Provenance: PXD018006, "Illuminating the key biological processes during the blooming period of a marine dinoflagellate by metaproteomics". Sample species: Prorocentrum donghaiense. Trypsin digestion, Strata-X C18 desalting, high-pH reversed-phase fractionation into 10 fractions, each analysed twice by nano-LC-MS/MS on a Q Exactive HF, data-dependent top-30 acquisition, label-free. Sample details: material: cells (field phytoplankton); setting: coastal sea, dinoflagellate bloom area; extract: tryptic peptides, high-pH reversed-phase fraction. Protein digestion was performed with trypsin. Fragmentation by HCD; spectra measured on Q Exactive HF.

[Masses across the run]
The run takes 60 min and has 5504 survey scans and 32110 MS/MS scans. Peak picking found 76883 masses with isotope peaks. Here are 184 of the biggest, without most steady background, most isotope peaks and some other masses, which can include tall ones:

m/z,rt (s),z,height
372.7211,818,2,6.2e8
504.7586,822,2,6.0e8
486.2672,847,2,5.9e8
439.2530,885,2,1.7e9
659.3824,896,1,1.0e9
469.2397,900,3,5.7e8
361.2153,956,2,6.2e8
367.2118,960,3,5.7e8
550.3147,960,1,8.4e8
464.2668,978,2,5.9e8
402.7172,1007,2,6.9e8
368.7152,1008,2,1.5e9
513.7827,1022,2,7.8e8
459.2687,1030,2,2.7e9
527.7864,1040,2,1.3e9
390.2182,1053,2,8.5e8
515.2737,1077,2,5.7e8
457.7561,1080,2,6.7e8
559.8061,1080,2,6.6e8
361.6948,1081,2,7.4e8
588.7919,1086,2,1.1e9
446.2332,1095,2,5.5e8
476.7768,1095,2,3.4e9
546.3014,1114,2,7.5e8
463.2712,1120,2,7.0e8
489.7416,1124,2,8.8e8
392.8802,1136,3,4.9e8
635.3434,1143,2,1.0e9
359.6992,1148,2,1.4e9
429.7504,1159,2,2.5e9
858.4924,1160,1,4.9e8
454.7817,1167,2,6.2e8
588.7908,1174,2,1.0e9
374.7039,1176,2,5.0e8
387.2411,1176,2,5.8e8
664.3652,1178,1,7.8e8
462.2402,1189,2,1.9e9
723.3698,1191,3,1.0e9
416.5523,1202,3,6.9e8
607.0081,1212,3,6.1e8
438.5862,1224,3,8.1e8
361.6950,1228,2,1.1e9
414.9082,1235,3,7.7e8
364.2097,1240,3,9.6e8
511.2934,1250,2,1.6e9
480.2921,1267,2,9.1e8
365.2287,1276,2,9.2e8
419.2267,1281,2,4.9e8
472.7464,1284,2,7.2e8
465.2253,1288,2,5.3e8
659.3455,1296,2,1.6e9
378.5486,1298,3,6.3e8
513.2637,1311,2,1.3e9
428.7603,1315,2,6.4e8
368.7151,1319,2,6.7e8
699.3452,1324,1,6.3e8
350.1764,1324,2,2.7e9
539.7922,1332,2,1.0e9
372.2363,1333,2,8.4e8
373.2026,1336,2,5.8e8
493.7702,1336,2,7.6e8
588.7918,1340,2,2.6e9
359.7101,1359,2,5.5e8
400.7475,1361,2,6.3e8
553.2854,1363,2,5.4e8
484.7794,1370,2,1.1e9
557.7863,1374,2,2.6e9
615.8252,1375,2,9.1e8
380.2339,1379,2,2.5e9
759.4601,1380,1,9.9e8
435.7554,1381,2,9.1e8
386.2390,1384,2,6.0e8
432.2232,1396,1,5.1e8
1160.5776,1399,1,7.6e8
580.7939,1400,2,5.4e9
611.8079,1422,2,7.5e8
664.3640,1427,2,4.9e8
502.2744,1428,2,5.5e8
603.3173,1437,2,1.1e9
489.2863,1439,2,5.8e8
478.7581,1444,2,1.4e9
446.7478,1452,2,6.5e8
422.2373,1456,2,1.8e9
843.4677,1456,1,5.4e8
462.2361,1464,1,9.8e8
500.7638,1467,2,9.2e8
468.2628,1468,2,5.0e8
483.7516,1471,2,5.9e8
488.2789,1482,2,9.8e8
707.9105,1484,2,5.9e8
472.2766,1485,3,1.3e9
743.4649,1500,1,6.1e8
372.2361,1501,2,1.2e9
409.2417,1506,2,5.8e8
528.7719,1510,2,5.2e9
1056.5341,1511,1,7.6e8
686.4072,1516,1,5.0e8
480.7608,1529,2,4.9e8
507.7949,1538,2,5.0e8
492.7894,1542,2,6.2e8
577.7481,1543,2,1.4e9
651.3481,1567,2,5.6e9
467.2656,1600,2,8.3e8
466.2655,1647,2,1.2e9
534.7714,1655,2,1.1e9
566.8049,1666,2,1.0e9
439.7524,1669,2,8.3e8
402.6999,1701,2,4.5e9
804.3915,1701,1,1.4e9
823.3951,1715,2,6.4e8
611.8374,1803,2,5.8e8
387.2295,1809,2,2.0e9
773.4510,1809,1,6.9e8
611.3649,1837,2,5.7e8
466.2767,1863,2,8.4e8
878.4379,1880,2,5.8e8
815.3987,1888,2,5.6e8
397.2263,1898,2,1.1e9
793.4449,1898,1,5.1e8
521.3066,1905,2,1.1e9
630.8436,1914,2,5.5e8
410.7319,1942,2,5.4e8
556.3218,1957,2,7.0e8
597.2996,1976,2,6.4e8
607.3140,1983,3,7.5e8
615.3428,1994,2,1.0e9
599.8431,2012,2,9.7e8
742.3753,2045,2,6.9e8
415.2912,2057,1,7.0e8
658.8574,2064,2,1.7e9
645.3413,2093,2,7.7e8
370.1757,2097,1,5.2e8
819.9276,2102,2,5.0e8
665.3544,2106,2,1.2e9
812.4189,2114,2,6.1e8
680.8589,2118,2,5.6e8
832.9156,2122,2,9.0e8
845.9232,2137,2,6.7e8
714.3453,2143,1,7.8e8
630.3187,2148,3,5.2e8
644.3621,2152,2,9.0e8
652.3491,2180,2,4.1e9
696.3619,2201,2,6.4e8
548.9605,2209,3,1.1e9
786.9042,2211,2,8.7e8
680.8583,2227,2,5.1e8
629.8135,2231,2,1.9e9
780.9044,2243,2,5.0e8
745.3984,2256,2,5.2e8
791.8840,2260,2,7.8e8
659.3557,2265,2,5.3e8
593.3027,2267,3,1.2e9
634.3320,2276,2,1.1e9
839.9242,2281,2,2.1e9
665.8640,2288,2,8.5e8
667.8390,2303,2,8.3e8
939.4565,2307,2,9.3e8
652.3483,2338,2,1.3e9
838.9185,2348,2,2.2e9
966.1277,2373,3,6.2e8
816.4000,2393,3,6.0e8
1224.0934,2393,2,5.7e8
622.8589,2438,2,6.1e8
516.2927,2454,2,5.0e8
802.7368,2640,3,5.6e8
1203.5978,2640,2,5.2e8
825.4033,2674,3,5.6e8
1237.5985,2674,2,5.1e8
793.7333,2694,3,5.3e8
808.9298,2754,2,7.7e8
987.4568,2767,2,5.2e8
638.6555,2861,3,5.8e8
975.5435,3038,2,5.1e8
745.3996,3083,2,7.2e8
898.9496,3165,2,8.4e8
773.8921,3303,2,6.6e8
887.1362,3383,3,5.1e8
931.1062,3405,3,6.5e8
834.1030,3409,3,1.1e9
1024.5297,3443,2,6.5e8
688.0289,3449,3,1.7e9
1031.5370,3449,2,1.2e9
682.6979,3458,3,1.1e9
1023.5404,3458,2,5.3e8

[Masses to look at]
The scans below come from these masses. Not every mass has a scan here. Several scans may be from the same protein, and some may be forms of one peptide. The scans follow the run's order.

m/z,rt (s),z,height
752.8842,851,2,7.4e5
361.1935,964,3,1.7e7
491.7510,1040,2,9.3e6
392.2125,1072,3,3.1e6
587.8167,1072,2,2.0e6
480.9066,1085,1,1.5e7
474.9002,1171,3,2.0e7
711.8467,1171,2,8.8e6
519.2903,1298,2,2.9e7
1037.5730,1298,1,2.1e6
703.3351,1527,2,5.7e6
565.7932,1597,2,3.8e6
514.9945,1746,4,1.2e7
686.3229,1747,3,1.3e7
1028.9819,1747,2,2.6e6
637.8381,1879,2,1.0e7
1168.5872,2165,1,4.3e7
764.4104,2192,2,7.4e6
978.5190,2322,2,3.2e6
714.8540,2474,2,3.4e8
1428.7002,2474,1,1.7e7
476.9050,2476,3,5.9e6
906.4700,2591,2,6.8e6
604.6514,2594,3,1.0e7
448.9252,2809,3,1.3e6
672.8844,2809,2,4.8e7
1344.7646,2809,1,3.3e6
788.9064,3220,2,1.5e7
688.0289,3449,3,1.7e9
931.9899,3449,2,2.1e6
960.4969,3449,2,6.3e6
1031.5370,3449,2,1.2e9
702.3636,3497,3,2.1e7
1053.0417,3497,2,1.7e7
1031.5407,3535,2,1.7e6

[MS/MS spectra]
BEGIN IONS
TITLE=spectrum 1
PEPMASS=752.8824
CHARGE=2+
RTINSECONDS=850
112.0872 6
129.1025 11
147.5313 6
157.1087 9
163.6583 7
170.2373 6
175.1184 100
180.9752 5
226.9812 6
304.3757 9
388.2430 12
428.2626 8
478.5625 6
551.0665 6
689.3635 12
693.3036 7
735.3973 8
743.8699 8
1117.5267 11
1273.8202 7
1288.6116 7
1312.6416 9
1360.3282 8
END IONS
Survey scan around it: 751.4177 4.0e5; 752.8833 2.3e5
Leading candidate: none found

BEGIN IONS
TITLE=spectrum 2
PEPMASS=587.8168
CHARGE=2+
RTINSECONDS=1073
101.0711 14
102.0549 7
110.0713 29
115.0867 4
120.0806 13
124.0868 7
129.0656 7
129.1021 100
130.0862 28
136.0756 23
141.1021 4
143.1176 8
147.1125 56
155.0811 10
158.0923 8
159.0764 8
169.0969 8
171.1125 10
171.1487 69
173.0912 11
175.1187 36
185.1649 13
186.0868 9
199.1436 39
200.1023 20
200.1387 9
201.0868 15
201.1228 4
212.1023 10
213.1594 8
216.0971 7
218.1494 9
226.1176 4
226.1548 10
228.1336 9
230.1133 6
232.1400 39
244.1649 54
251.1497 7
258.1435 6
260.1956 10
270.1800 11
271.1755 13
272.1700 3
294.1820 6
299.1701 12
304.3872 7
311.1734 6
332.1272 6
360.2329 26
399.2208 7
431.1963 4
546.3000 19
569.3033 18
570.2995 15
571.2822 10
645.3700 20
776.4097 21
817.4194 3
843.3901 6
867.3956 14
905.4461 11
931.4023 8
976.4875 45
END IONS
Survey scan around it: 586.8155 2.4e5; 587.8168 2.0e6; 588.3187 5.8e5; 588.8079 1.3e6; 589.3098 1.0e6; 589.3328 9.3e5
Leading candidate: VVAEMVADKGR 99%
Assignments:
171.1487,a2
976.4875,y9
232.1400,y2
199.1436,b2
175.1187,y1
360.2329,y3
776.4097,y7
645.3700,y6
546.3000,y5
905.4461,y8
270.1800,b3
158.0923,y1-NH3
102.0549,immonium E
399.2208,b4
332.1272,int. AEM
431.1963,int. VAEM

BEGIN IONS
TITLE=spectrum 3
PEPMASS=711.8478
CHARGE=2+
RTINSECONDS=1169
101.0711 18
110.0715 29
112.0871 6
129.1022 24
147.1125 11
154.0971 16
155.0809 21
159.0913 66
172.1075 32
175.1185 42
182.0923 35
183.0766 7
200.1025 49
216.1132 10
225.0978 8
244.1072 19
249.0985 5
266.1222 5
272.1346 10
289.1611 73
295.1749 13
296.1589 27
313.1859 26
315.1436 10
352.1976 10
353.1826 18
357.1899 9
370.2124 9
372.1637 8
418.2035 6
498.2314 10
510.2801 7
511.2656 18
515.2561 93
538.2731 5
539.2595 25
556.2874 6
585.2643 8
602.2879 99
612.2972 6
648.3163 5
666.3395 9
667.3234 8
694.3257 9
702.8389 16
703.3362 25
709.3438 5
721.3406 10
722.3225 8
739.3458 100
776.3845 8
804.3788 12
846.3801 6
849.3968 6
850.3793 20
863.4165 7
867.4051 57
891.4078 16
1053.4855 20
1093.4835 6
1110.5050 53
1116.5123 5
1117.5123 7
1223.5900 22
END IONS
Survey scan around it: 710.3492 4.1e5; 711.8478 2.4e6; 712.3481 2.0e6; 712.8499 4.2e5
Leading candidate: QALGWQHSPENR 99%
Assignments:
739.3458,y6
602.2879,y5
515.2561,y4
289.1611,y2
159.0913,immonium W
867.4051,y7
1110.5050,y9
200.1025,b2
175.1185,y1
182.0923,b2-H2O
172.1075,a2
110.0715,immonium H
296.1589,b3-NH3
313.1859,b3
539.2595,b5-NH3
703.3362,parent-NH3++
1223.5900,y10
1053.4855,y8
850.3793,y7-NH3
244.1072,int. GW
101.0711,a1
353.1826,b4-NH3
891.4078,b8-NH3
702.8389,parent-H2O++
295.1749,b3-H2O
804.3788,b7-NH3
352.1976,b4-H2O
315.1436,int. WQ
721.3406,y6-H2O
272.1346,y2-NH3
498.2314,y4-NH3
216.1132,int. GW-CO
357.1899,int. LGW
666.3395,b6-H2O
722.3225,y6-NH3
667.3234,b6-NH3
372.1637,int. GWQ
585.2643,y5-NH3
225.0978,int. HS
183.0766,b2-NH3
1117.5123,b10-NH3
849.3968,y7-H2O
556.2874,b5
112.0871,immonium R-NH3
1093.4835,y9-NH3
418.2035,y3
612.2972,y10++
538.2731,b5-H2O
266.1222,int. QH
1116.5123,b10-H2O

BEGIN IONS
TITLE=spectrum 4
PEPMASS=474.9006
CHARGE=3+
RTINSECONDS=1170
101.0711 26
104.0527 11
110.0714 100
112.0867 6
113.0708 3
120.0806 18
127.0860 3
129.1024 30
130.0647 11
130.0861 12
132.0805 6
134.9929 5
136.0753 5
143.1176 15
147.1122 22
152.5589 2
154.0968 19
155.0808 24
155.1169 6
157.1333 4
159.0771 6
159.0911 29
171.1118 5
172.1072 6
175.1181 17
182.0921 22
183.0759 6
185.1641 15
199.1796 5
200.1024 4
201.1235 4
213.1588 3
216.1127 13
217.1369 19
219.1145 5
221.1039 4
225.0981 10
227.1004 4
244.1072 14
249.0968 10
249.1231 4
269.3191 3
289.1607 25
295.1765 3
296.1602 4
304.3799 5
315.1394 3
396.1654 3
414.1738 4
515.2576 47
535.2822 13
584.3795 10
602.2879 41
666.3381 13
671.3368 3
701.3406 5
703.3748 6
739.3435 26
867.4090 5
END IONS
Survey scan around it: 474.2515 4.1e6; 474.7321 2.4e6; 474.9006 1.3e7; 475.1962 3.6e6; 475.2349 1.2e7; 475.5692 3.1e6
Same neutral mass as scan 3, in a different charge state and at about the same time. Shared peaks include scan 3's b2, y1, y2, y4, y5, y6 and y7.
Leading candidate: QALGWQHSPENR 99%
Assignments:
110.0714,immonium H
515.2576,y4
602.2879,y5
159.0911,immonium W
101.0711,a1
739.3435,y6
289.1607,y2
182.0921,b2-H2O
175.1181,y1
143.1176,int. LG-CO
244.1072,int. GW
666.3381,b6-H2O
216.1127,int. GW-CO
225.0981,int. HS
183.0759,b2-NH3
172.1072,a2
112.0867,immonium R-NH3
171.1118,int. LG
867.4090,y7
249.1231,y4-H2O++
227.1004,int. PE
200.1024,b2
296.1602,b3-NH3
295.1765,b3-H2O

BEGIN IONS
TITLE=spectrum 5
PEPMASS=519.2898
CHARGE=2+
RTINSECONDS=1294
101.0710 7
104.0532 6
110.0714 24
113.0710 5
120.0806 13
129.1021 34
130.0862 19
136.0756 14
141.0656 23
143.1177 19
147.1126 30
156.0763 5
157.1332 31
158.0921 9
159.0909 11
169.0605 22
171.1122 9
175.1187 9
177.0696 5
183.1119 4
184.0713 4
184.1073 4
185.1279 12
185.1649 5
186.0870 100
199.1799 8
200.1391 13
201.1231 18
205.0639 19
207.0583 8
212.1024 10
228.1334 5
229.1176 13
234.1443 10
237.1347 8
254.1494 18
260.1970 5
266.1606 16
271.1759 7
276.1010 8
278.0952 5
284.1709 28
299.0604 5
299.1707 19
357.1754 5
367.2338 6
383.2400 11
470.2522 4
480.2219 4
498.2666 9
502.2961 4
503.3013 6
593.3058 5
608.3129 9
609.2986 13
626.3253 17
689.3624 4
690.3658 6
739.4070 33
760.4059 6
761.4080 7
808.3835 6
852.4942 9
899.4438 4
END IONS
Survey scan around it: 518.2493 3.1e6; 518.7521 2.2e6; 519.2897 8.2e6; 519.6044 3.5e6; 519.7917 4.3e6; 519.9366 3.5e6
Leading candidate: ANILQDVHK 99%
Assignments:
186.0870,b2
129.1021,y1-H2O
739.4070,y6
147.1126,y1
284.1709,y2
110.0714,immonium H
169.0605,b2-NH3
130.0862,y1-NH3
299.1707,b3
626.3253,y5
266.1606,y2-H2O
609.2986,y5-NH3
200.1391,int. NI-CO
383.2400,y3
852.4942,y7
498.2666,y4
158.0921,a2
608.3129,y5-H2O
237.1347,int. VH
101.0710,immonium Q
271.1759,a3
228.1334,int. NI
357.1754,int. LQD
480.2219,int. QDVH

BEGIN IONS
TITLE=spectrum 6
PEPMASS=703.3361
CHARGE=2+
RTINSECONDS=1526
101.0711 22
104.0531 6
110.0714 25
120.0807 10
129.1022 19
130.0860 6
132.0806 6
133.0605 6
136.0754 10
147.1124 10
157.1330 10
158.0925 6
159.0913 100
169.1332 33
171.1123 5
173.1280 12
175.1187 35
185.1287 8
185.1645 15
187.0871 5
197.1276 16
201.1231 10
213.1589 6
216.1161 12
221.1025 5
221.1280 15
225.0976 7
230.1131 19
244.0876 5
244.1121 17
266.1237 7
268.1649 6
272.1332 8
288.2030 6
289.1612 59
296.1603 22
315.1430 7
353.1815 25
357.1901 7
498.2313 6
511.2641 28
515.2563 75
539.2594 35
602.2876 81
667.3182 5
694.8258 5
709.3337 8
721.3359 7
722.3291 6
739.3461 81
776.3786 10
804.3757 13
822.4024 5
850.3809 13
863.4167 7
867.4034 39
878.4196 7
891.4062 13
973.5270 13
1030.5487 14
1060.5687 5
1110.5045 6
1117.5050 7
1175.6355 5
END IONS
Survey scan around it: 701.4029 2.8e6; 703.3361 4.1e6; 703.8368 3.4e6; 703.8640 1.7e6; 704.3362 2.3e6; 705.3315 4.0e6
Compared with scan 4, the neutral mass is about 17.02 Da lighter. Shared peaks include scan 4's y1, y2, y4, y5, y6 and y7.
Leading candidate: [Gln->pyro-Glu]-QALGWQHSPENR 99%
Assignments:
159.0913,immonium W
739.3461,y6
602.2876,y5
515.2563,y4
289.1612,y2
867.4034,y7
175.1187,y1
539.2594,b5
511.2641,a5
353.1815,b4
110.0714,immonium H
296.1603,b3
101.0711,immonium Q
804.3757,b7
850.3809,y7-NH3
891.4062,b8
776.3786,a7
157.1330,int. AL-CO
272.1332,y2-NH3
185.1287,int. AL
1117.5050,b10
357.1901,int. LGW
863.4167,a8
315.1430,int. WQ
721.3359,y6-H2O
266.1237,int. QH
225.0976,int. HS
1110.5045,y9
268.1649,a3
498.2313,y4-NH3
158.0925,y1-NH3
171.1123,int. LG
667.3182,b6
694.8258,parent-NH3++

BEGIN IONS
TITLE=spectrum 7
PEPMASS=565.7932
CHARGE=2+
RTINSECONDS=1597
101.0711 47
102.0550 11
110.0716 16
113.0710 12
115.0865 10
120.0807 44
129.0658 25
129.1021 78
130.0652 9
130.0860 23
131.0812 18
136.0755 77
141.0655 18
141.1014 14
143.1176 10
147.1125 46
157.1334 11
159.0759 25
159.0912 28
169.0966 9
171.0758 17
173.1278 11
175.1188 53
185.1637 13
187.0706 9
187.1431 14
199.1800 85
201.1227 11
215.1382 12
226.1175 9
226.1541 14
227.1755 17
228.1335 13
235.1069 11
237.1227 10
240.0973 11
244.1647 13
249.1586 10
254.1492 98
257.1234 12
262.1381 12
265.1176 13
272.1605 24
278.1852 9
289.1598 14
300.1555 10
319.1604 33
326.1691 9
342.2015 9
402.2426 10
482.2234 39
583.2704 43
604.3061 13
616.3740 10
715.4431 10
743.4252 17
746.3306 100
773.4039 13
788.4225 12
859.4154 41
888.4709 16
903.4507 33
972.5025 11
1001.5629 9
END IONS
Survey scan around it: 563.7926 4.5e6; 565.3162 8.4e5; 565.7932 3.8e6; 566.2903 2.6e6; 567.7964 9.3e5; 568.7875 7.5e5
Leading candidate: GTLIYTYGDK 90%
Assignments:
746.3306,y6
254.1492,b3-H2O
199.1800,int. LI-CO
129.1021,y1-H2O
136.0755,immonium Y
147.1125,y1
583.2704,y5
859.4154,y7
482.2234,y4
319.1604,y3
159.0759,b2
272.1605,b3
130.0860,y1-NH3
141.0655,b2-H2O
131.0812,a2
227.1755,int. LI
187.1431,int. TL-CO
244.1647,a3
265.1176,int. YT
262.1381,y2
215.1382,int. TL
972.5025,y8
237.1227,int. YT-CO

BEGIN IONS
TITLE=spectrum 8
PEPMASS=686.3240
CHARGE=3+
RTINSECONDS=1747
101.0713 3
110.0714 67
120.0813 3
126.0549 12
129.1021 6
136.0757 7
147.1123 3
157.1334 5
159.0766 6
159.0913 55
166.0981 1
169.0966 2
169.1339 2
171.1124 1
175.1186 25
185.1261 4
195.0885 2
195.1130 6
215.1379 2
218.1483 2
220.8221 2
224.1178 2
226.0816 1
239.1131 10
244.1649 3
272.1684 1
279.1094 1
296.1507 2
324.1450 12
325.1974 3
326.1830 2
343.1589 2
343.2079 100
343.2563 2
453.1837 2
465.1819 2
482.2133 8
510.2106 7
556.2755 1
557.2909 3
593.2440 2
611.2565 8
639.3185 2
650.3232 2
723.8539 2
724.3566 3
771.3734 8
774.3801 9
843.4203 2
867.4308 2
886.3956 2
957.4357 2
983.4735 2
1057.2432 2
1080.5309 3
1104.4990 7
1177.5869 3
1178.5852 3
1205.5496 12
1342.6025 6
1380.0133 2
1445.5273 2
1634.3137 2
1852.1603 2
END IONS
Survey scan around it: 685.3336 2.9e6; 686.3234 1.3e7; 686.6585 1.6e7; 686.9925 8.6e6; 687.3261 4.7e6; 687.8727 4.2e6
Leading candidate: DAWHTFADTQGGGVRDPAR 90%
Assignments:
343.2079,y3
110.0714,immonium H
159.0913,immonium W
175.1186,y1
324.1450,int. WH
239.1131,int. HT
774.3801,y15++
482.2133,a4
611.2565,b5
510.2106,b4
159.0766,a2
325.1974,y3-H2O
101.0713,immonium Q
724.3566,y14++ isotope
120.0813,immonium F
557.2909,y11++
593.2440,b5-H2O
723.8539,y14++
650.3232,y13++
169.0966,int. PA
296.1507,int. WH-CO
326.1830,y3-NH3

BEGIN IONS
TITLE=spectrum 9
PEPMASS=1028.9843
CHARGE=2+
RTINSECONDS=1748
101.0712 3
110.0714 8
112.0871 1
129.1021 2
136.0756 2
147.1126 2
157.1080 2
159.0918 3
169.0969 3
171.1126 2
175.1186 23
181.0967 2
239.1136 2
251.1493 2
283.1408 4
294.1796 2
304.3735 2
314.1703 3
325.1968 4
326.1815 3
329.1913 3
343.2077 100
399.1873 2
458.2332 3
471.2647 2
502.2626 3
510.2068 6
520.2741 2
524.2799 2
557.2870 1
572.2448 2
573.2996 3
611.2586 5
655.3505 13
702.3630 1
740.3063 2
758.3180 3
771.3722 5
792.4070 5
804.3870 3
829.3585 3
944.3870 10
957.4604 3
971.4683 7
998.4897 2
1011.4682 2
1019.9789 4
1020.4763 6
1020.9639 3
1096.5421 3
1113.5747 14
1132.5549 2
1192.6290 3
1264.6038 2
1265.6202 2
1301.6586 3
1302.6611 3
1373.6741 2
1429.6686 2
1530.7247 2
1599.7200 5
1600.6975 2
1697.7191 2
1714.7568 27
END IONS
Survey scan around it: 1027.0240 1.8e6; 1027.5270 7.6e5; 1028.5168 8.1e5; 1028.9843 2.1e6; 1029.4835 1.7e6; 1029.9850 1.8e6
The same neutral mass as scan 8, at another charge and at about the same time. Recurring here: that scan's b4, b5, y1, y3 and y11++.
Leading candidate: DAWHTFADTQGGGVRDPAR 99%
Assignments:
343.2077,y3
1714.7568,b16
175.1186,y1
1113.5747,y11
944.3870,b8
110.0714,immonium H
971.4683,y18++
1020.4763,parent-NH3++
510.2068,b4
611.2586,b5
1599.7200,b15
325.1968,y3-H2O
1019.9789,parent-H2O++
169.0969,int. PA
159.0918,immonium W
101.0712,immonium Q
829.3585,b7
326.1815,y3-NH3
458.2332,y4
1096.5421,y11-NH3
758.3180,b6
740.3063,b6-H2O
1530.7247,y15-NH3
1697.7191,b16-NH3
239.1136,int. HT
1429.6686,y14-NH3
157.1080,y1-H2O
112.0871,immonium R-NH3
557.2870,y11++

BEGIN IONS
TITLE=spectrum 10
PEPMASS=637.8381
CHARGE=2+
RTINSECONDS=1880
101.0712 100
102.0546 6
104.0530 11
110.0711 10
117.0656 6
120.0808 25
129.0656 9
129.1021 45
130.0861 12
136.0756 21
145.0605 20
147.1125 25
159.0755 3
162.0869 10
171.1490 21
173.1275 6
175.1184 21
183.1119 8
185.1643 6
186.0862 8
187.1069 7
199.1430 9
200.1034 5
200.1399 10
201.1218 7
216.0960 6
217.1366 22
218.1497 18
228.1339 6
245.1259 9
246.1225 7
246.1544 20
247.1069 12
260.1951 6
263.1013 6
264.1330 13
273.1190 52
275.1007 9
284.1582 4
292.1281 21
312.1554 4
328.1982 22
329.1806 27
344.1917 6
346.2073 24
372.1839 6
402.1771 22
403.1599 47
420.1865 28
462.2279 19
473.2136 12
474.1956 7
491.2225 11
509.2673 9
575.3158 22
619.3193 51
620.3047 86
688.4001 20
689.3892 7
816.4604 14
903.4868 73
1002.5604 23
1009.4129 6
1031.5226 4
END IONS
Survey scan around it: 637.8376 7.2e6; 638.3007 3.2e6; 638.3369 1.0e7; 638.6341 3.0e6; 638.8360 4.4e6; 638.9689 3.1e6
Leading candidate: SGQVSQLLSEAR 99%
Assignments:
101.0712,immonium Q
903.4868,y8
273.1190,b3
329.1806,int. SQL
1002.5604,y9
575.3158,y5
175.1184,y1
688.4001,y6
145.0605,b2
246.1544,y2
462.2279,y4
816.4604,y7
245.1259,a3
372.1839,b4
117.0656,a2
102.0546,immonium E
344.1917,a4

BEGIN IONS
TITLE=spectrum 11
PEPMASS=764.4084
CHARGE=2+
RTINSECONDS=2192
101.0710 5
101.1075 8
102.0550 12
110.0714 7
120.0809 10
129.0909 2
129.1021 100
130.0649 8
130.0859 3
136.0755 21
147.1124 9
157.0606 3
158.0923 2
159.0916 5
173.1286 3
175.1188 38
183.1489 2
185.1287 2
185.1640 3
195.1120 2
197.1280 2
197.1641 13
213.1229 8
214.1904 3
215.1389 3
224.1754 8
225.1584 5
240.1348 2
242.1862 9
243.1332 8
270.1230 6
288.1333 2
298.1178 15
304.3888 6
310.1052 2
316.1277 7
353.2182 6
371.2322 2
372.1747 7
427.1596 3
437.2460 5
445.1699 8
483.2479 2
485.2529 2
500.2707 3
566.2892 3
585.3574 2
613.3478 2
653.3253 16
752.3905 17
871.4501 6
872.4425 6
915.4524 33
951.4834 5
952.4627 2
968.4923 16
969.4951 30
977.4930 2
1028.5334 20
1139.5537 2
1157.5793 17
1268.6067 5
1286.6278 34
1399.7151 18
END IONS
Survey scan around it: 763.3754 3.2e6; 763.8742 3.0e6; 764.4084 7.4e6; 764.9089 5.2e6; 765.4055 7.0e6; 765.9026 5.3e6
Leading candidate: KLEELYVSYLDR 99%
Assignments:
175.1188,y1
1286.6278,y10
915.4524,y7
136.0755,immonium Y
1028.5334,y8
1399.7151,y11
1157.5793,y9
752.3905,y6
653.3253,y5
102.0550,immonium E
242.1862,b2
224.1754,b2-H2O
243.1332,int. LE
101.1075,a1
372.1747,int. LEE
353.2182,b3-H2O
225.1584,b2-NH3
1268.6067,y10-H2O
215.1389,int. LE-CO
566.2892,y4
214.1904,a2
500.2707,b4
585.3574,a5
371.2322,b3
1139.5537,y9-H2O
613.3478,b5
158.0923,y1-NH3
483.2479,b4-NH3

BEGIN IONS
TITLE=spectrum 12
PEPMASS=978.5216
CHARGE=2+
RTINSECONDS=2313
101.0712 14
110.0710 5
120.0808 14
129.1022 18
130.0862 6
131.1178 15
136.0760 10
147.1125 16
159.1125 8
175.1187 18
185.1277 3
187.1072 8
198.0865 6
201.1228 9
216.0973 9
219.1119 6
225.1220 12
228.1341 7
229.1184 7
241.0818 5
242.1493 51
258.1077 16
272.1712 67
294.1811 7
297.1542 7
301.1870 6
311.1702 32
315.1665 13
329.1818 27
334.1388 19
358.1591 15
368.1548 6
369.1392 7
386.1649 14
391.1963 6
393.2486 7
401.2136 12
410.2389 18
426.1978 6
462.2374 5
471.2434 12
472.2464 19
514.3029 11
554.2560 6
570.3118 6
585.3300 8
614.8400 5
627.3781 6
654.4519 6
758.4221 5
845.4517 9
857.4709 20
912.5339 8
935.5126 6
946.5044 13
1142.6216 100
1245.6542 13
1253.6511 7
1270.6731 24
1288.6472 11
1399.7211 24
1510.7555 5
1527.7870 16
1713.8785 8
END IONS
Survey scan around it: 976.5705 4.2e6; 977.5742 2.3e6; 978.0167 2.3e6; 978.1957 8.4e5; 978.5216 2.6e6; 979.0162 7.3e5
Leading candidate: IQSVQEQPVTSMILEPR with an M+1 precursor 99%
Assignments:
1142.6216,y10
272.1712,y2
242.1493,b2
311.1702,b3-H2O
329.1818,b3
1399.7211,y12
1270.6731,y11
410.2389,b4-H2O
175.1187,y1
1527.7870,y13
258.1077,int. QE
386.1649,int. QEQ
101.0712,immonium Q
946.5044,y8
315.1665,int. QSV
225.1220,b2-NH3
401.2136,y3
514.3029,y4
845.4517,y7
201.1228,int. VT
216.0973,int. QS
187.1072,int. SV
1713.8785,y15
159.1125,int. SV-CO
297.1542,int. QSV-H2O
1253.6511,y11-NH3
228.1341,int. VQ
368.1548,int. QEQ-H2O
198.0865,int. QS-H2O
301.1870,a3
627.3781,y5
1510.7555,y13-NH3
758.4221,y6

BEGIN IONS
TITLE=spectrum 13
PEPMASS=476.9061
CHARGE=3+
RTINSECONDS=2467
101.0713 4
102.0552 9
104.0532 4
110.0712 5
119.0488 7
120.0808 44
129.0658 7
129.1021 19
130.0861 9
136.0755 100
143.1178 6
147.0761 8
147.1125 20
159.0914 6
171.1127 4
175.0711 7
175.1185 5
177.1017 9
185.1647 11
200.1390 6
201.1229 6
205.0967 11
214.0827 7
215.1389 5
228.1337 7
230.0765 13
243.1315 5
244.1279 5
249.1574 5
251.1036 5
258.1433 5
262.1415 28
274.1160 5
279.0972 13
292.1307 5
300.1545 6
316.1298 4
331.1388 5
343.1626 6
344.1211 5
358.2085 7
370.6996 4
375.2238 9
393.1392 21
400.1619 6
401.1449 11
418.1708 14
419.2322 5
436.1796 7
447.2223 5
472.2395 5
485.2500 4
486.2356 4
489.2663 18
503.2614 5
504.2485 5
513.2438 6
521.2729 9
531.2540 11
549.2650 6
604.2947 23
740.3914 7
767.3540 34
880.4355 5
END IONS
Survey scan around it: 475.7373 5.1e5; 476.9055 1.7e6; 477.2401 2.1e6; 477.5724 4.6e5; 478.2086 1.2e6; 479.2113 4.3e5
Leading candidate: SSGFGLIYDNIDK 99%
Assignments:
136.0755,immonium Y
120.0808,immonium F
767.3540,y6
262.1415,y2
604.2947,y5
393.1392,int. YDN
147.1125,y1
129.1021,y1-H2O
489.2663,y4
418.1708,b5-H2O
230.0765,int. DN
279.0972,int. YD
531.2540,b6-H2O
205.0967,int. GF
130.0861,y1-NH3
177.1017,int. GF-CO
375.2238,y3
521.2729,a6
147.0761,a2
436.1796,b5
175.0711,b2
228.1337,int. NI
214.0827,b3-H2O
200.1390,int. NI-CO
549.2650,b6
143.1178,int. GL-CO
343.1626,int. DNI
292.1307,int. SGF
244.1279,y2-H2O
880.4355,y7
251.1036,int. YD-CO
274.1160,int. SGF-H2O
472.2395,y4-NH3
171.1127,int. GL

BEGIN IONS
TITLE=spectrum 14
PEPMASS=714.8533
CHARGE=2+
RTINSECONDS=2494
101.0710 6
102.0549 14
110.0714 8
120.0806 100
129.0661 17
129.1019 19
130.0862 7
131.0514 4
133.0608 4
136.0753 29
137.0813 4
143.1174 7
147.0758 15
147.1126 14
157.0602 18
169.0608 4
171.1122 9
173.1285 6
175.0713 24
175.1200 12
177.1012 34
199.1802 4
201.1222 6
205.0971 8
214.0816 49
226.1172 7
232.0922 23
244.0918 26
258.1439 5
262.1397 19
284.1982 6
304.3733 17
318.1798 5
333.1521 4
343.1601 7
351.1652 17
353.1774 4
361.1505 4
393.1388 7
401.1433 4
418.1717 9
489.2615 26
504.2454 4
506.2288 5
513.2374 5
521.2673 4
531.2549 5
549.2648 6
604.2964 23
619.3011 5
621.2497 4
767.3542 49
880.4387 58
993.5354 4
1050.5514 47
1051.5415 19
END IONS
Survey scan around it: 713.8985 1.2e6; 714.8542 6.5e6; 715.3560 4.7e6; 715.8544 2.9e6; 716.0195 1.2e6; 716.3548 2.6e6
Same neutral mass as scan 13, at another charge and at about the same time. The peaks in common include that scan's b2, b6, y1, y2, y4, y5, y6 and y7.
Leading candidate: SSGFGLIYDNIDK 99%
Assignments:
120.0806,immonium F
880.4387,y7
767.3542,y6
214.0816,b3-H2O
1050.5514,y9
177.1012,int. GF-CO
136.0753,immonium Y
489.2615,y4
175.0713,b2
232.0922,b3
604.2964,y5
262.1397,y2
129.1019,y1-H2O
157.0602,b2-H2O
147.0758,a2
147.1126,y1
171.1122,int. GL
418.1717,b5-H2O
205.0971,int. GF
343.1601,int. DNI
143.1174,int. GL-CO
393.1388,int. YDN
130.0862,y1-NH3
549.2648,b6
284.1982,int. GLI
619.3011,y11-NH3++
318.1798,int. FGL
531.2549,b6-H2O
993.5354,y8
361.1505,b4-H2O
521.2673,a6

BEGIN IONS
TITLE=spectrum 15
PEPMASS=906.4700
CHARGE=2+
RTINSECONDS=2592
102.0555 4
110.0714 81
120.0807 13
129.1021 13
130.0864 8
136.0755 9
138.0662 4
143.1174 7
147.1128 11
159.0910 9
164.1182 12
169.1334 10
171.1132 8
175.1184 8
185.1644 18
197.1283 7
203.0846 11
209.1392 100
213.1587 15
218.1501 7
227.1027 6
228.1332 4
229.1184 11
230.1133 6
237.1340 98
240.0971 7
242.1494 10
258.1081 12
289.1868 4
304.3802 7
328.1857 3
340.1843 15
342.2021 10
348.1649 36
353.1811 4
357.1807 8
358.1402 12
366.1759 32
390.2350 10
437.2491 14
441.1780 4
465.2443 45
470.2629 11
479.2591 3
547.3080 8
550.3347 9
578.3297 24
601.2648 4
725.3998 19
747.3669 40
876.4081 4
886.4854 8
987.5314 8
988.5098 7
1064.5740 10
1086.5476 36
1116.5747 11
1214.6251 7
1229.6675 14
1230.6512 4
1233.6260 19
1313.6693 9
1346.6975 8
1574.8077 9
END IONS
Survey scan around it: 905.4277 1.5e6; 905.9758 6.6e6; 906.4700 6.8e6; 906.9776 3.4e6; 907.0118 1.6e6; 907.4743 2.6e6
Leading candidate: HVEVIFPLEPMETAAK with an M+1 precursor 99%
Assignments:
209.1392,a2
237.1340,b2
110.0714,immonium H
465.2443,b4
747.3669,y7
1086.5476,y10
348.1649,b3-H2O
366.1759,b3
578.3297,b5
725.3998,b6
1233.6260,y11
185.1644,int. VI-CO
213.1587,int. VI
340.1843,int. PLE
437.2491,a4
129.1021,y1-H2O
120.0807,immonium F
358.1402,int. EPM
229.1184,int. VE
147.1128,y1
342.2021,int. EVI
390.2350,y4
1064.5740,b9
550.3347,a5
1574.8077,y14
1346.6975,y12
130.0864,y1-NH3
218.1501,y2
227.1027,int. EP
876.4081,y8
601.2648,int. PMETAA
102.0555,immonium E
289.1868,y3
328.1857,int. VEV

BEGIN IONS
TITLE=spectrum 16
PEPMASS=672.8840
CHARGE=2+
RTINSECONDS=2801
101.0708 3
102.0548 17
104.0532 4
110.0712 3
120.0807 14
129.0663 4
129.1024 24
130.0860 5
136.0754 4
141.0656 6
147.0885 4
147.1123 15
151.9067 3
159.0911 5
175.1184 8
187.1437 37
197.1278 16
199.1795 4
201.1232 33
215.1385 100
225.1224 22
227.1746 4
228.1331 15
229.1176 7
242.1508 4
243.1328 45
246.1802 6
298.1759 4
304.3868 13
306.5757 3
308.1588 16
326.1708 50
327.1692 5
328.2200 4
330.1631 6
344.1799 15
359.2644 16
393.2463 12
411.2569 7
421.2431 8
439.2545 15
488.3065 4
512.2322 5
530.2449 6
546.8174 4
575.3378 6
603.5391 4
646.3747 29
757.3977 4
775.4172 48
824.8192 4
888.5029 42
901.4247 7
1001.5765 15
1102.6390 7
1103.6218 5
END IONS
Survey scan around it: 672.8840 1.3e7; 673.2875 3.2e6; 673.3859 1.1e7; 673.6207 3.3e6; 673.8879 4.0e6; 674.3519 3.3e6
Leading candidate: ELTLLEASELVK 99%
Assignments:
215.1385,a2
326.1708,b3-H2O
775.4172,y7
243.1328,b2
888.5029,y8
646.3747,y6
129.1024,y1-H2O
225.1224,b2-H2O
102.0548,a1
359.2644,y3
147.1123,y1
439.2545,b4-H2O
344.1799,b3
1001.5765,y9
1102.6390,y10
246.1802,y2
330.1631,int. SEL
575.3378,y5
130.0860,y1-NH3
328.2200,int. LTL
488.3065,y4
199.1795,int. LL-CO
227.1746,int. LL

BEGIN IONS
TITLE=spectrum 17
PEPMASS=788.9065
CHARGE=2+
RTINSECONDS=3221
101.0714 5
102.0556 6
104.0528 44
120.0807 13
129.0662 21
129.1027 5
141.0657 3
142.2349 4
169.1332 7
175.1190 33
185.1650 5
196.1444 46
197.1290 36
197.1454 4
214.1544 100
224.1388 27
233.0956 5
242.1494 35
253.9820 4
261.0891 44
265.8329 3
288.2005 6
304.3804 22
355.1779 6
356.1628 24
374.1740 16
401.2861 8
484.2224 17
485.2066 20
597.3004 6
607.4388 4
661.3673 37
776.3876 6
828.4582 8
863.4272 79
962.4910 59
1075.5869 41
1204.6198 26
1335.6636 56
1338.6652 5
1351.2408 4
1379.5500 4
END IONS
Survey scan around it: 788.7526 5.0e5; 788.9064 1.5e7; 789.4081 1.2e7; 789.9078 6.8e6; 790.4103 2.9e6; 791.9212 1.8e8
Leading candidate: QIMELVSDMELLR 99%
Assignments:
214.1544,a2
863.4272,y7
962.4910,y8
1335.6636,y11
261.0891,int. ME
104.0528,immonium M
1075.5869,y9
661.3673,y5
242.1494,b2
175.1190,y1
224.1388,b2-H2O
1204.6198,y10
356.1628,b3-NH3
485.2066,b4-NH3
484.2224,b4-H2O
374.1740,int. IME
401.2861,y3
776.3876,y6
288.2005,y2
355.1779,b3-H2O
597.3004,b5-H2O
102.0556,immonium E
101.0714,a1
233.0956,int. ME-CO

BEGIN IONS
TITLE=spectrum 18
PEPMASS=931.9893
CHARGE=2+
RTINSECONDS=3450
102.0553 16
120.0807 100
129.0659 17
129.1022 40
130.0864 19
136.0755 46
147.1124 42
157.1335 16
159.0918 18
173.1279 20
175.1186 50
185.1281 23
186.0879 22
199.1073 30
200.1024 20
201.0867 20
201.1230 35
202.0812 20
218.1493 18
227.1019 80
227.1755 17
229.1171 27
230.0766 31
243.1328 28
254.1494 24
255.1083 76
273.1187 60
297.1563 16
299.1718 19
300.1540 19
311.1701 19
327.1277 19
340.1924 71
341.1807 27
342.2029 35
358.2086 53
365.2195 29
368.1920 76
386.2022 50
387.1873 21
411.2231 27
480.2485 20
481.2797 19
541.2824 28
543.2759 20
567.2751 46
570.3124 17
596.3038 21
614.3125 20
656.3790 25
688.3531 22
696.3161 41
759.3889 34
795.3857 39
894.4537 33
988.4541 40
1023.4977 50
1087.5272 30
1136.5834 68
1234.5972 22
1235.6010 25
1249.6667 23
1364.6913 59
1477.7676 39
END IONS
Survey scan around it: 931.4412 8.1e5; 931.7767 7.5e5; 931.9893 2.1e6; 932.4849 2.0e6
Leading candidate: AGGSIIDILEVVESDFAK 99%
Assignments:
120.0807,immonium F
368.1920,b5-H2O
255.1083,b4-H2O
1136.5834,y10
273.1187,b4
1364.6913,y12
358.2086,a5
1023.4977,y9
386.2022,b5
567.2751,y5
147.1124,y1
696.3161,y6
129.1022,y1-H2O
1477.7676,y13
795.3857,y7
201.1230,y2-NH3
342.2029,int. IID
894.4537,y8
365.2195,y3
243.1328,int. LE
229.1171,int. ID
1249.6667,y11
186.0879,b3
596.3038,b7-H2O
614.3125,b7
202.0812,int. GGS
480.2485,y4
130.0864,y1-NH3
481.2797,b6-H2O
218.1493,y2
129.0659,b2
227.1755,int. II
102.0553,immonium E

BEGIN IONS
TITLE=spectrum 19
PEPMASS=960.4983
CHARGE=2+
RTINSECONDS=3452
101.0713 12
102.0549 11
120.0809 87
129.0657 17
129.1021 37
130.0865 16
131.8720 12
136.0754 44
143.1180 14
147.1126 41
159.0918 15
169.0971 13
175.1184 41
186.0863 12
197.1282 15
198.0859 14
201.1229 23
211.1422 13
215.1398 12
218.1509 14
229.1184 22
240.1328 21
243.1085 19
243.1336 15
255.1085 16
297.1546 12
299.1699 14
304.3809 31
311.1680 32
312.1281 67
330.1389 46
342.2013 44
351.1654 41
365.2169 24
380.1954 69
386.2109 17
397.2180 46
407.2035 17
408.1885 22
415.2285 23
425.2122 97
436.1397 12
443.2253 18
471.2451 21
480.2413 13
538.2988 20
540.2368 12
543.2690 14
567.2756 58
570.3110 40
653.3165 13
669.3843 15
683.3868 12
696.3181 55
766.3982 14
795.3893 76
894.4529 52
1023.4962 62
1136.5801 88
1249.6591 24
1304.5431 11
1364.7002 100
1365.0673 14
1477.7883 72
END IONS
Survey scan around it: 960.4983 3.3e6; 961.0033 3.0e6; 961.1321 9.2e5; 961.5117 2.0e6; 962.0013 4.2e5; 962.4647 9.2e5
Against scan 18, this peptide measures about 57.02 Da heavier. The two peak together, so the shorter may have broken off the longer in the ion source. The peaks in common include scan 18's y6, y7, y8, y9, y10, y11, y12 and y13. Shifted by that mass: scan 18's b2 to 186.0863 (b3 here), b3 to 243.1085 (b4 here), b4 to 330.1389 (b5 here), b5 to 443.2253 (b6 here).
Leading candidate: GAGGSIIDILEVVESDFAK 99%
Assignments:
1364.7002,y12
425.2122,b6-H2O
1136.5801,y10
120.0809,immonium F
795.3893,y7
1477.7883,y13
312.1281,b5-H2O
1023.4962,y9
567.2756,y5
696.3181,y6
894.4529,y8
330.1389,b5
342.2013,int. IID
147.1126,y1
129.1021,y1-H2O
365.2169,y3
1249.6591,y11
201.1229,y2-NH3
415.2285,a6
229.1184,int. ID
471.2451,int. DILE
538.2988,b7-H2O
243.1085,b4
443.2253,b6
129.0657,b2
130.0865,y1-NH3
243.1336,int. LE
766.3982,b9-H2O
218.1509,y2
653.3165,b8-H2O
480.2413,y4
101.0713,a2
186.0863,b3
215.1398,int. LE-CO
102.0549,immonium E

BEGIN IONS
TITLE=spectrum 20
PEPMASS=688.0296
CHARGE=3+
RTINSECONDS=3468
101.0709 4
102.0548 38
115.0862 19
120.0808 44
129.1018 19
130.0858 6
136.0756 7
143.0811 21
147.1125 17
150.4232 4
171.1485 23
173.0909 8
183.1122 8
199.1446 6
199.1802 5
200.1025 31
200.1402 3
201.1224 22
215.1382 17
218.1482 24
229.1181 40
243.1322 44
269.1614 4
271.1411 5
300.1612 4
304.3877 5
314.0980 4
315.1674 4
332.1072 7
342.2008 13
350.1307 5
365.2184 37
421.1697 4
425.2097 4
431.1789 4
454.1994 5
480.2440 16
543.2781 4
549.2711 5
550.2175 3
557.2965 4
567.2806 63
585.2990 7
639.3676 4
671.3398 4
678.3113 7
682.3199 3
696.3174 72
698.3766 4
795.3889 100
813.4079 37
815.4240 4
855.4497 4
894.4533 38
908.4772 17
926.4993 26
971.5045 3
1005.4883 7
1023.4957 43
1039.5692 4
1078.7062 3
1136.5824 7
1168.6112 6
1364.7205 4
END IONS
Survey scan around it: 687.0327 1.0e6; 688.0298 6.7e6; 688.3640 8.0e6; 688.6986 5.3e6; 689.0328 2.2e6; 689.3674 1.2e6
Against scan 19, this peptide measures about 142.08 Da heavier. The two peak together, so the shorter may have broken off the longer in the ion source. Shared peaks include scan 19's y3, y4, y5, y6, y7, y8, y9 and y10. Moved by the same mass: that scan's b6 to 585.2990 (b8 here).
Leading candidate: AAGAGGSIIDILEVVESDFAK 99%
Assignments:
795.3889,y7
696.3174,y6
567.2806,y5
120.0808,immonium F
243.1322,int. LE
1023.4957,y9
229.1181,int. ID
102.0548,immonium E
894.4533,y8
365.2184,y3
813.4079,b10
200.1025,b3
926.4993,b11
218.1482,y2
171.1485,int. VV-CO
201.1224,y2-NH3
143.0811,b2
129.1018,y1-H2O
115.0862,a2
147.1125,y1
215.1382,int. LE-CO
908.4772,b11-H2O
480.2440,y4
342.2008,int. IID
183.1122,y3++
585.2990,b8
1005.4883,y9-H2O
678.3113,y6-H2O
332.1072,int. ESD
1136.5824,y10
1168.6112,b13
130.0858,y1-NH3
199.1446,int. VV
271.1411,b4
549.2711,y5-H2O
454.1994,b7-H2O
350.1307,int. SDF
698.3766,b9
315.1674,int. GGSI
314.0980,int. ESD-H2O
431.1789,int. VESD
421.1697,int. SDFA
1039.5692,b12
200.1402,y2-H2O

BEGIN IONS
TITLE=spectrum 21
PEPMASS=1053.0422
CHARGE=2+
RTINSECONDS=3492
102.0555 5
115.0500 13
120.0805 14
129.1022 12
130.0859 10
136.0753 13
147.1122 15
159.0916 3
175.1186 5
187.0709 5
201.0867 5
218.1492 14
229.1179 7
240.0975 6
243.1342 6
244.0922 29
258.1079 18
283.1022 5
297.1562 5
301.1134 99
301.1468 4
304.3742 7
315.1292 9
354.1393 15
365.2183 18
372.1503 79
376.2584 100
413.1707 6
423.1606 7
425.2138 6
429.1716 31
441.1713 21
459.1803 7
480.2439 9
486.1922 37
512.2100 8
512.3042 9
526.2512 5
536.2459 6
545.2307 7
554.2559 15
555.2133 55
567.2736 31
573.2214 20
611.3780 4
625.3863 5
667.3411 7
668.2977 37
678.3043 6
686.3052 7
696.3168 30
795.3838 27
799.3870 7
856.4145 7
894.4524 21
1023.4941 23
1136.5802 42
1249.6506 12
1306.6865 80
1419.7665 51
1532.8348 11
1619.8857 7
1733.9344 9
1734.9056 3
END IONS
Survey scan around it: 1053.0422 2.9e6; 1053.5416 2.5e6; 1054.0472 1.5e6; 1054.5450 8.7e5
Relative to scan 20, this peptide measures about 43.00 Da heavier. Shared peaks include that scan's y3, y4, y5, y6, y7, y8, y9 and y10. Moved by the same mass: that scan's b10 to 856.4145.
Leading candidate: [Carbamyl]-AAGAGGSIIDILEVVESDFAK 70%; none of these 30%
Assignments:
1136.5802,y10
567.2736,y5
696.3168,y6
795.3838,y7
1023.4941,y9
894.4524,y8
365.2183,y3
147.1122,y1
218.1492,y2
120.0805,immonium F
115.0500,b1
129.1022,y1-H2O
1249.6506,y11
130.0859,y1-NH3
480.2439,y4
856.4145,b10
678.3043,y6-H2O
102.0555,immonium E
1734.9056,y16

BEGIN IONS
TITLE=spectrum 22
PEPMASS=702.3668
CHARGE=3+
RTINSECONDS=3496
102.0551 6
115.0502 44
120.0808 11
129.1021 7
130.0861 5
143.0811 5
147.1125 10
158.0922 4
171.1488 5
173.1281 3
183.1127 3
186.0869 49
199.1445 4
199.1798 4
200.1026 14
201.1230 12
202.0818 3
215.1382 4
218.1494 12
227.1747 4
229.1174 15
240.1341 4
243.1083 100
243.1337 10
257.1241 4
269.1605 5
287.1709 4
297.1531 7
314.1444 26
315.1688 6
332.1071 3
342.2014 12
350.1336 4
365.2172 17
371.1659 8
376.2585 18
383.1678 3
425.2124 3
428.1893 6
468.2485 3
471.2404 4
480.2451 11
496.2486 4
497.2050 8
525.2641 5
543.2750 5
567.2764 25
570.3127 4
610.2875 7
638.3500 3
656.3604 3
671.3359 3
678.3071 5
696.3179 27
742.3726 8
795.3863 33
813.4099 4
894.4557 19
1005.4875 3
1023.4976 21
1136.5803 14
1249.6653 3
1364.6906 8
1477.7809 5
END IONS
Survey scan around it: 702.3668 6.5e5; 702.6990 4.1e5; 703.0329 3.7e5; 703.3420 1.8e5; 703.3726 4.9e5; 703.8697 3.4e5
Relative to scan 20, the neutral mass is about 43.01 Da heavier. The peaks in common include that scan's y3++, y4, y5, y6, y7, y8, y9 and y10. Moved by the same mass: scan 20's b2 to 186.0869, b3 to 243.1083, b4 to 314.1444.
Leading candidate: [Carbamyl]-AAGAGGSIIDILEVVESDFAK 90%
Assignments:
243.1083,b3
186.0869,b2
115.0502,b1
795.3863,y7
696.3179,y6
314.1444,b4
567.2764,y5
1023.4976,y9
894.4557,y8
365.2172,y3
229.1174,int. ID
1136.5803,y10
200.1026,int. AGA
201.1230,y2-NH3
342.2014,int. IID
218.1494,y2
480.2451,y4
120.0808,immonium F
147.1125,y1
243.1337,int. LE
1364.6906,y12
371.1659,b5
497.2050,b7-H2O
129.1021,y1-H2O
610.2875,b8-H2O
102.0551,immonium E
428.1893,b6
130.0861,y1-NH3
678.3071,y6-H2O
171.1488,int. VV-CO
1477.7809,y13
199.1445,int. VV
257.1241,int. AGAG
471.2404,int. DILE
350.1336,int. SDF
158.0922,a2
199.1798,int. II-CO
227.1747,int. II
215.1382,int. LE-CO
183.1127,y3++
1249.6653,y11
202.0818,int. GGS
1005.4875,y9-H2O
332.1071,int. ESD

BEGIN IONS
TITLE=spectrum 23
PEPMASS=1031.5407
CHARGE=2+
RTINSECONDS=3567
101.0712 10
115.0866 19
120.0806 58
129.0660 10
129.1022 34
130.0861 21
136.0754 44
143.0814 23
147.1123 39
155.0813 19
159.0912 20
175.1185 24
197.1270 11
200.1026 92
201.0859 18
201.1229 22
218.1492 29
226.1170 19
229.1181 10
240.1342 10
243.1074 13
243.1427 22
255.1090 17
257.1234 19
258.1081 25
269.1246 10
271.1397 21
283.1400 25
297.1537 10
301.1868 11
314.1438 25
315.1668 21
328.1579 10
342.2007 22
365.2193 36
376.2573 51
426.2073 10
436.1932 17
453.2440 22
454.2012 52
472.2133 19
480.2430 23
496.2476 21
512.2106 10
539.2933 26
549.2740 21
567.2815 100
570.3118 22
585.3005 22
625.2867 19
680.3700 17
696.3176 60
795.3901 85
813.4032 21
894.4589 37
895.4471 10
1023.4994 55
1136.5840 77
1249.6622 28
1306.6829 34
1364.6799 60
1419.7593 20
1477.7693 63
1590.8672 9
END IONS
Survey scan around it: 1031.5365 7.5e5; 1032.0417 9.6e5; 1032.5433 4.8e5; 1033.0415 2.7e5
The same neutral mass as scan 20, at another charge, but 2 min later. The peaks in common include scan 20's y3, y4, y5, y6, y7, y8, y9 and y10.
Leading candidate: AAGAGGSIIDILEVVESDFAK 99%
Assignments:
567.2815,y5
200.1026,b3
795.3901,y7
1136.5840,y10
1477.7693,y13
1364.6799,y12
696.3176,y6
120.0806,immonium F
1023.4994,y9
454.2012,b7-H2O
147.1123,y1
894.4589,y8
365.2193,y3
129.1022,y1-H2O
218.1492,y2
1249.6622,y11
480.2430,y4
143.0814,b2
243.1427,a4
585.3005,b8
342.2007,int. IID
201.1229,y2-NH3
549.2740,y5-H2O
130.0861,y1-NH3
271.1397,b4
813.4032,b10
315.1668,int. GGSI
257.1234,int. AGAG
472.2133,b7
115.0866,a2
680.3700,b9-H2O
243.1074,int. GAGG
129.0660,int. AG
229.1181,int. ID
101.0712,int. AG-CO
328.1579,b5
1590.8672,y14

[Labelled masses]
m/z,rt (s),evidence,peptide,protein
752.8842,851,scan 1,unassigned,-
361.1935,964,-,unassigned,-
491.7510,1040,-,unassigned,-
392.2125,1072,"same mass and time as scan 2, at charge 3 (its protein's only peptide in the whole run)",VVAEMVADKGR,Uncharacterized protein (A0ABN9QZB3) (rests on one peptide)
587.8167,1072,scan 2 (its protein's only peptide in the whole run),VVAEMVADKGR,Uncharacterized protein (A0ABN9QZB3) (rests on one peptide)
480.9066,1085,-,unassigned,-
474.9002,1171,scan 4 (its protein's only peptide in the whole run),QALGWQHSPENR,FAD-binding PCMH-type domain-containing protein (A0ABN9R364) (rests on one peptide)
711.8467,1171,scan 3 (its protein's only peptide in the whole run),QALGWQHSPENR,FAD-binding PCMH-type domain-containing protein (A0ABN9R364) (rests on one peptide)
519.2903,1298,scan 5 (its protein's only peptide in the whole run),ANILQDVHK,Protein kinase domain-containing protein (A0ABN9V5Q1) (rests on one peptide)
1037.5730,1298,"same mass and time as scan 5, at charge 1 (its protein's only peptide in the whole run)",ANILQDVHK,Protein kinase domain-containing protein (A0ABN9V5Q1) (rests on one peptide)
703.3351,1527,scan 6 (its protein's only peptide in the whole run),[Gln->pyro-Glu]-QALGWQHSPENR,FAD-binding PCMH-type domain-containing protein (A0ABN9R364) (rests on one peptide)
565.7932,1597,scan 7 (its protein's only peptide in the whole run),GTLIYTYGDK,MORN repeat-containing protein 5 (A0ABN9RQ63) (rests on one peptide)
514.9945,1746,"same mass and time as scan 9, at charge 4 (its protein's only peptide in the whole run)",DAWHTFADTQGGGVRDPAR,Uncharacterized protein (A0ABN9VFR3) (rests on one peptide)
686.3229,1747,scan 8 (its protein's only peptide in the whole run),DAWHTFADTQGGGVRDPAR,Uncharacterized protein (A0ABN9VFR3) (rests on one peptide)
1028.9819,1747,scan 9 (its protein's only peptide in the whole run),DAWHTFADTQGGGVRDPAR,Uncharacterized protein (A0ABN9VFR3) (rests on one peptide)
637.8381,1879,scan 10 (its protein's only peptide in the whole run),SGQVSQLLSEAR,Uncharacterized protein (A0ABN9W7Z2) (rests on one peptide)
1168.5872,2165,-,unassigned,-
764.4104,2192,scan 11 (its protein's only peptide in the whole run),KLEELYVSYLDR,Calcineurin-like phosphoesterase domain-containing protein (A0ABN9UFD0) (rests on one peptide)
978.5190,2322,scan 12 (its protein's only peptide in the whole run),IQSVQEQPVTSMILEPR with an M+1 precursor,Cytochrome b5 heme-binding domain-containing protein (A0ABN9W6M0) (rests on one peptide)
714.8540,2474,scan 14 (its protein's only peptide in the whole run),SSGFGLIYDNIDK,40S ribosomal protein S24 (A0ABN9V2P3) (rests on one peptide)
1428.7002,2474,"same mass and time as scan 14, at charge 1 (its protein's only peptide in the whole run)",SSGFGLIYDNIDK,40S ribosomal protein S24 (A0ABN9V2P3) (rests on one peptide)
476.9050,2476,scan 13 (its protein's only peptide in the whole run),SSGFGLIYDNIDK,40S ribosomal protein S24 (A0ABN9V2P3) (rests on one peptide)
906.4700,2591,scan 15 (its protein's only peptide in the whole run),HVEVIFPLEPMETAAK with an M+1 precursor,FAD-binding PCMH-type domain-containing protein (A0ABN9R364) (rests on one peptide)
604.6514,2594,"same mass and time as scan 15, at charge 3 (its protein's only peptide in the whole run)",HVEVIFPLEPMETAAK with an M+1 precursor,FAD-binding PCMH-type domain-containing protein (A0ABN9R364) (rests on one peptide)
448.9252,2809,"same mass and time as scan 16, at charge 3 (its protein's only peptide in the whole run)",ELTLLEASELVK,Uncharacterized protein (A0ABN9PD37) (rests on one peptide)
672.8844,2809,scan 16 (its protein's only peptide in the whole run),ELTLLEASELVK,Uncharacterized protein (A0ABN9PD37) (rests on one peptide)
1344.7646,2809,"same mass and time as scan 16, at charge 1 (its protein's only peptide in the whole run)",ELTLLEASELVK,Uncharacterized protein (A0ABN9PD37) (rests on one peptide)
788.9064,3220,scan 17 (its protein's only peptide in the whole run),QIMELVSDMELLR,ENTH domain-containing protein (A0ABN9WBM3) (rests on one peptide)
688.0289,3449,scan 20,AAGAGGSIIDILEVVESDFAK,Uncharacterized protein (A0ABN9PB28)
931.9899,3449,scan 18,AGGSIIDILEVVESDFAK,Uncharacterized protein (A0ABN9PB28)
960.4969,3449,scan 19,GAGGSIIDILEVVESDFAK,Uncharacterized protein (A0ABN9PB28)
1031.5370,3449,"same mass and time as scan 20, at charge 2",AAGAGGSIIDILEVVESDFAK,Uncharacterized protein (A0ABN9PB28)
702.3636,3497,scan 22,[Carbamyl]-AAGAGGSIIDILEVVESDFAK,Uncharacterized protein (A0ABN9PB28)
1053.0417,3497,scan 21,[Carbamyl]-AAGAGGSIIDILEVVESDFAK (uncertain),"Uncharacterized protein (A0ABN9PB28), if the peptide is right"
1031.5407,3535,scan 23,AAGAGGSIIDILEVVESDFAK,Uncharacterized protein (A0ABN9PB28)

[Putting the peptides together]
- Scans 3, 4, 6 and 15: 2 peptides of FAD-binding PCMH-type domain-containing protein (PCOR1329_LOCUS17211, A0ABN9R364, Prorocentrum cordatum). These scans cover residues 399-410 and 440-455 of its 2716 residues.
- Scans 18, 19, 20, 22 and 23: 3 peptides of Uncharacterized protein (PCOR1329_LOCUS402, A0ABN9PB28, Prorocentrum cordatum). These scans cover residues 133-153 of its 281 residues. Scan 21 may belong here too.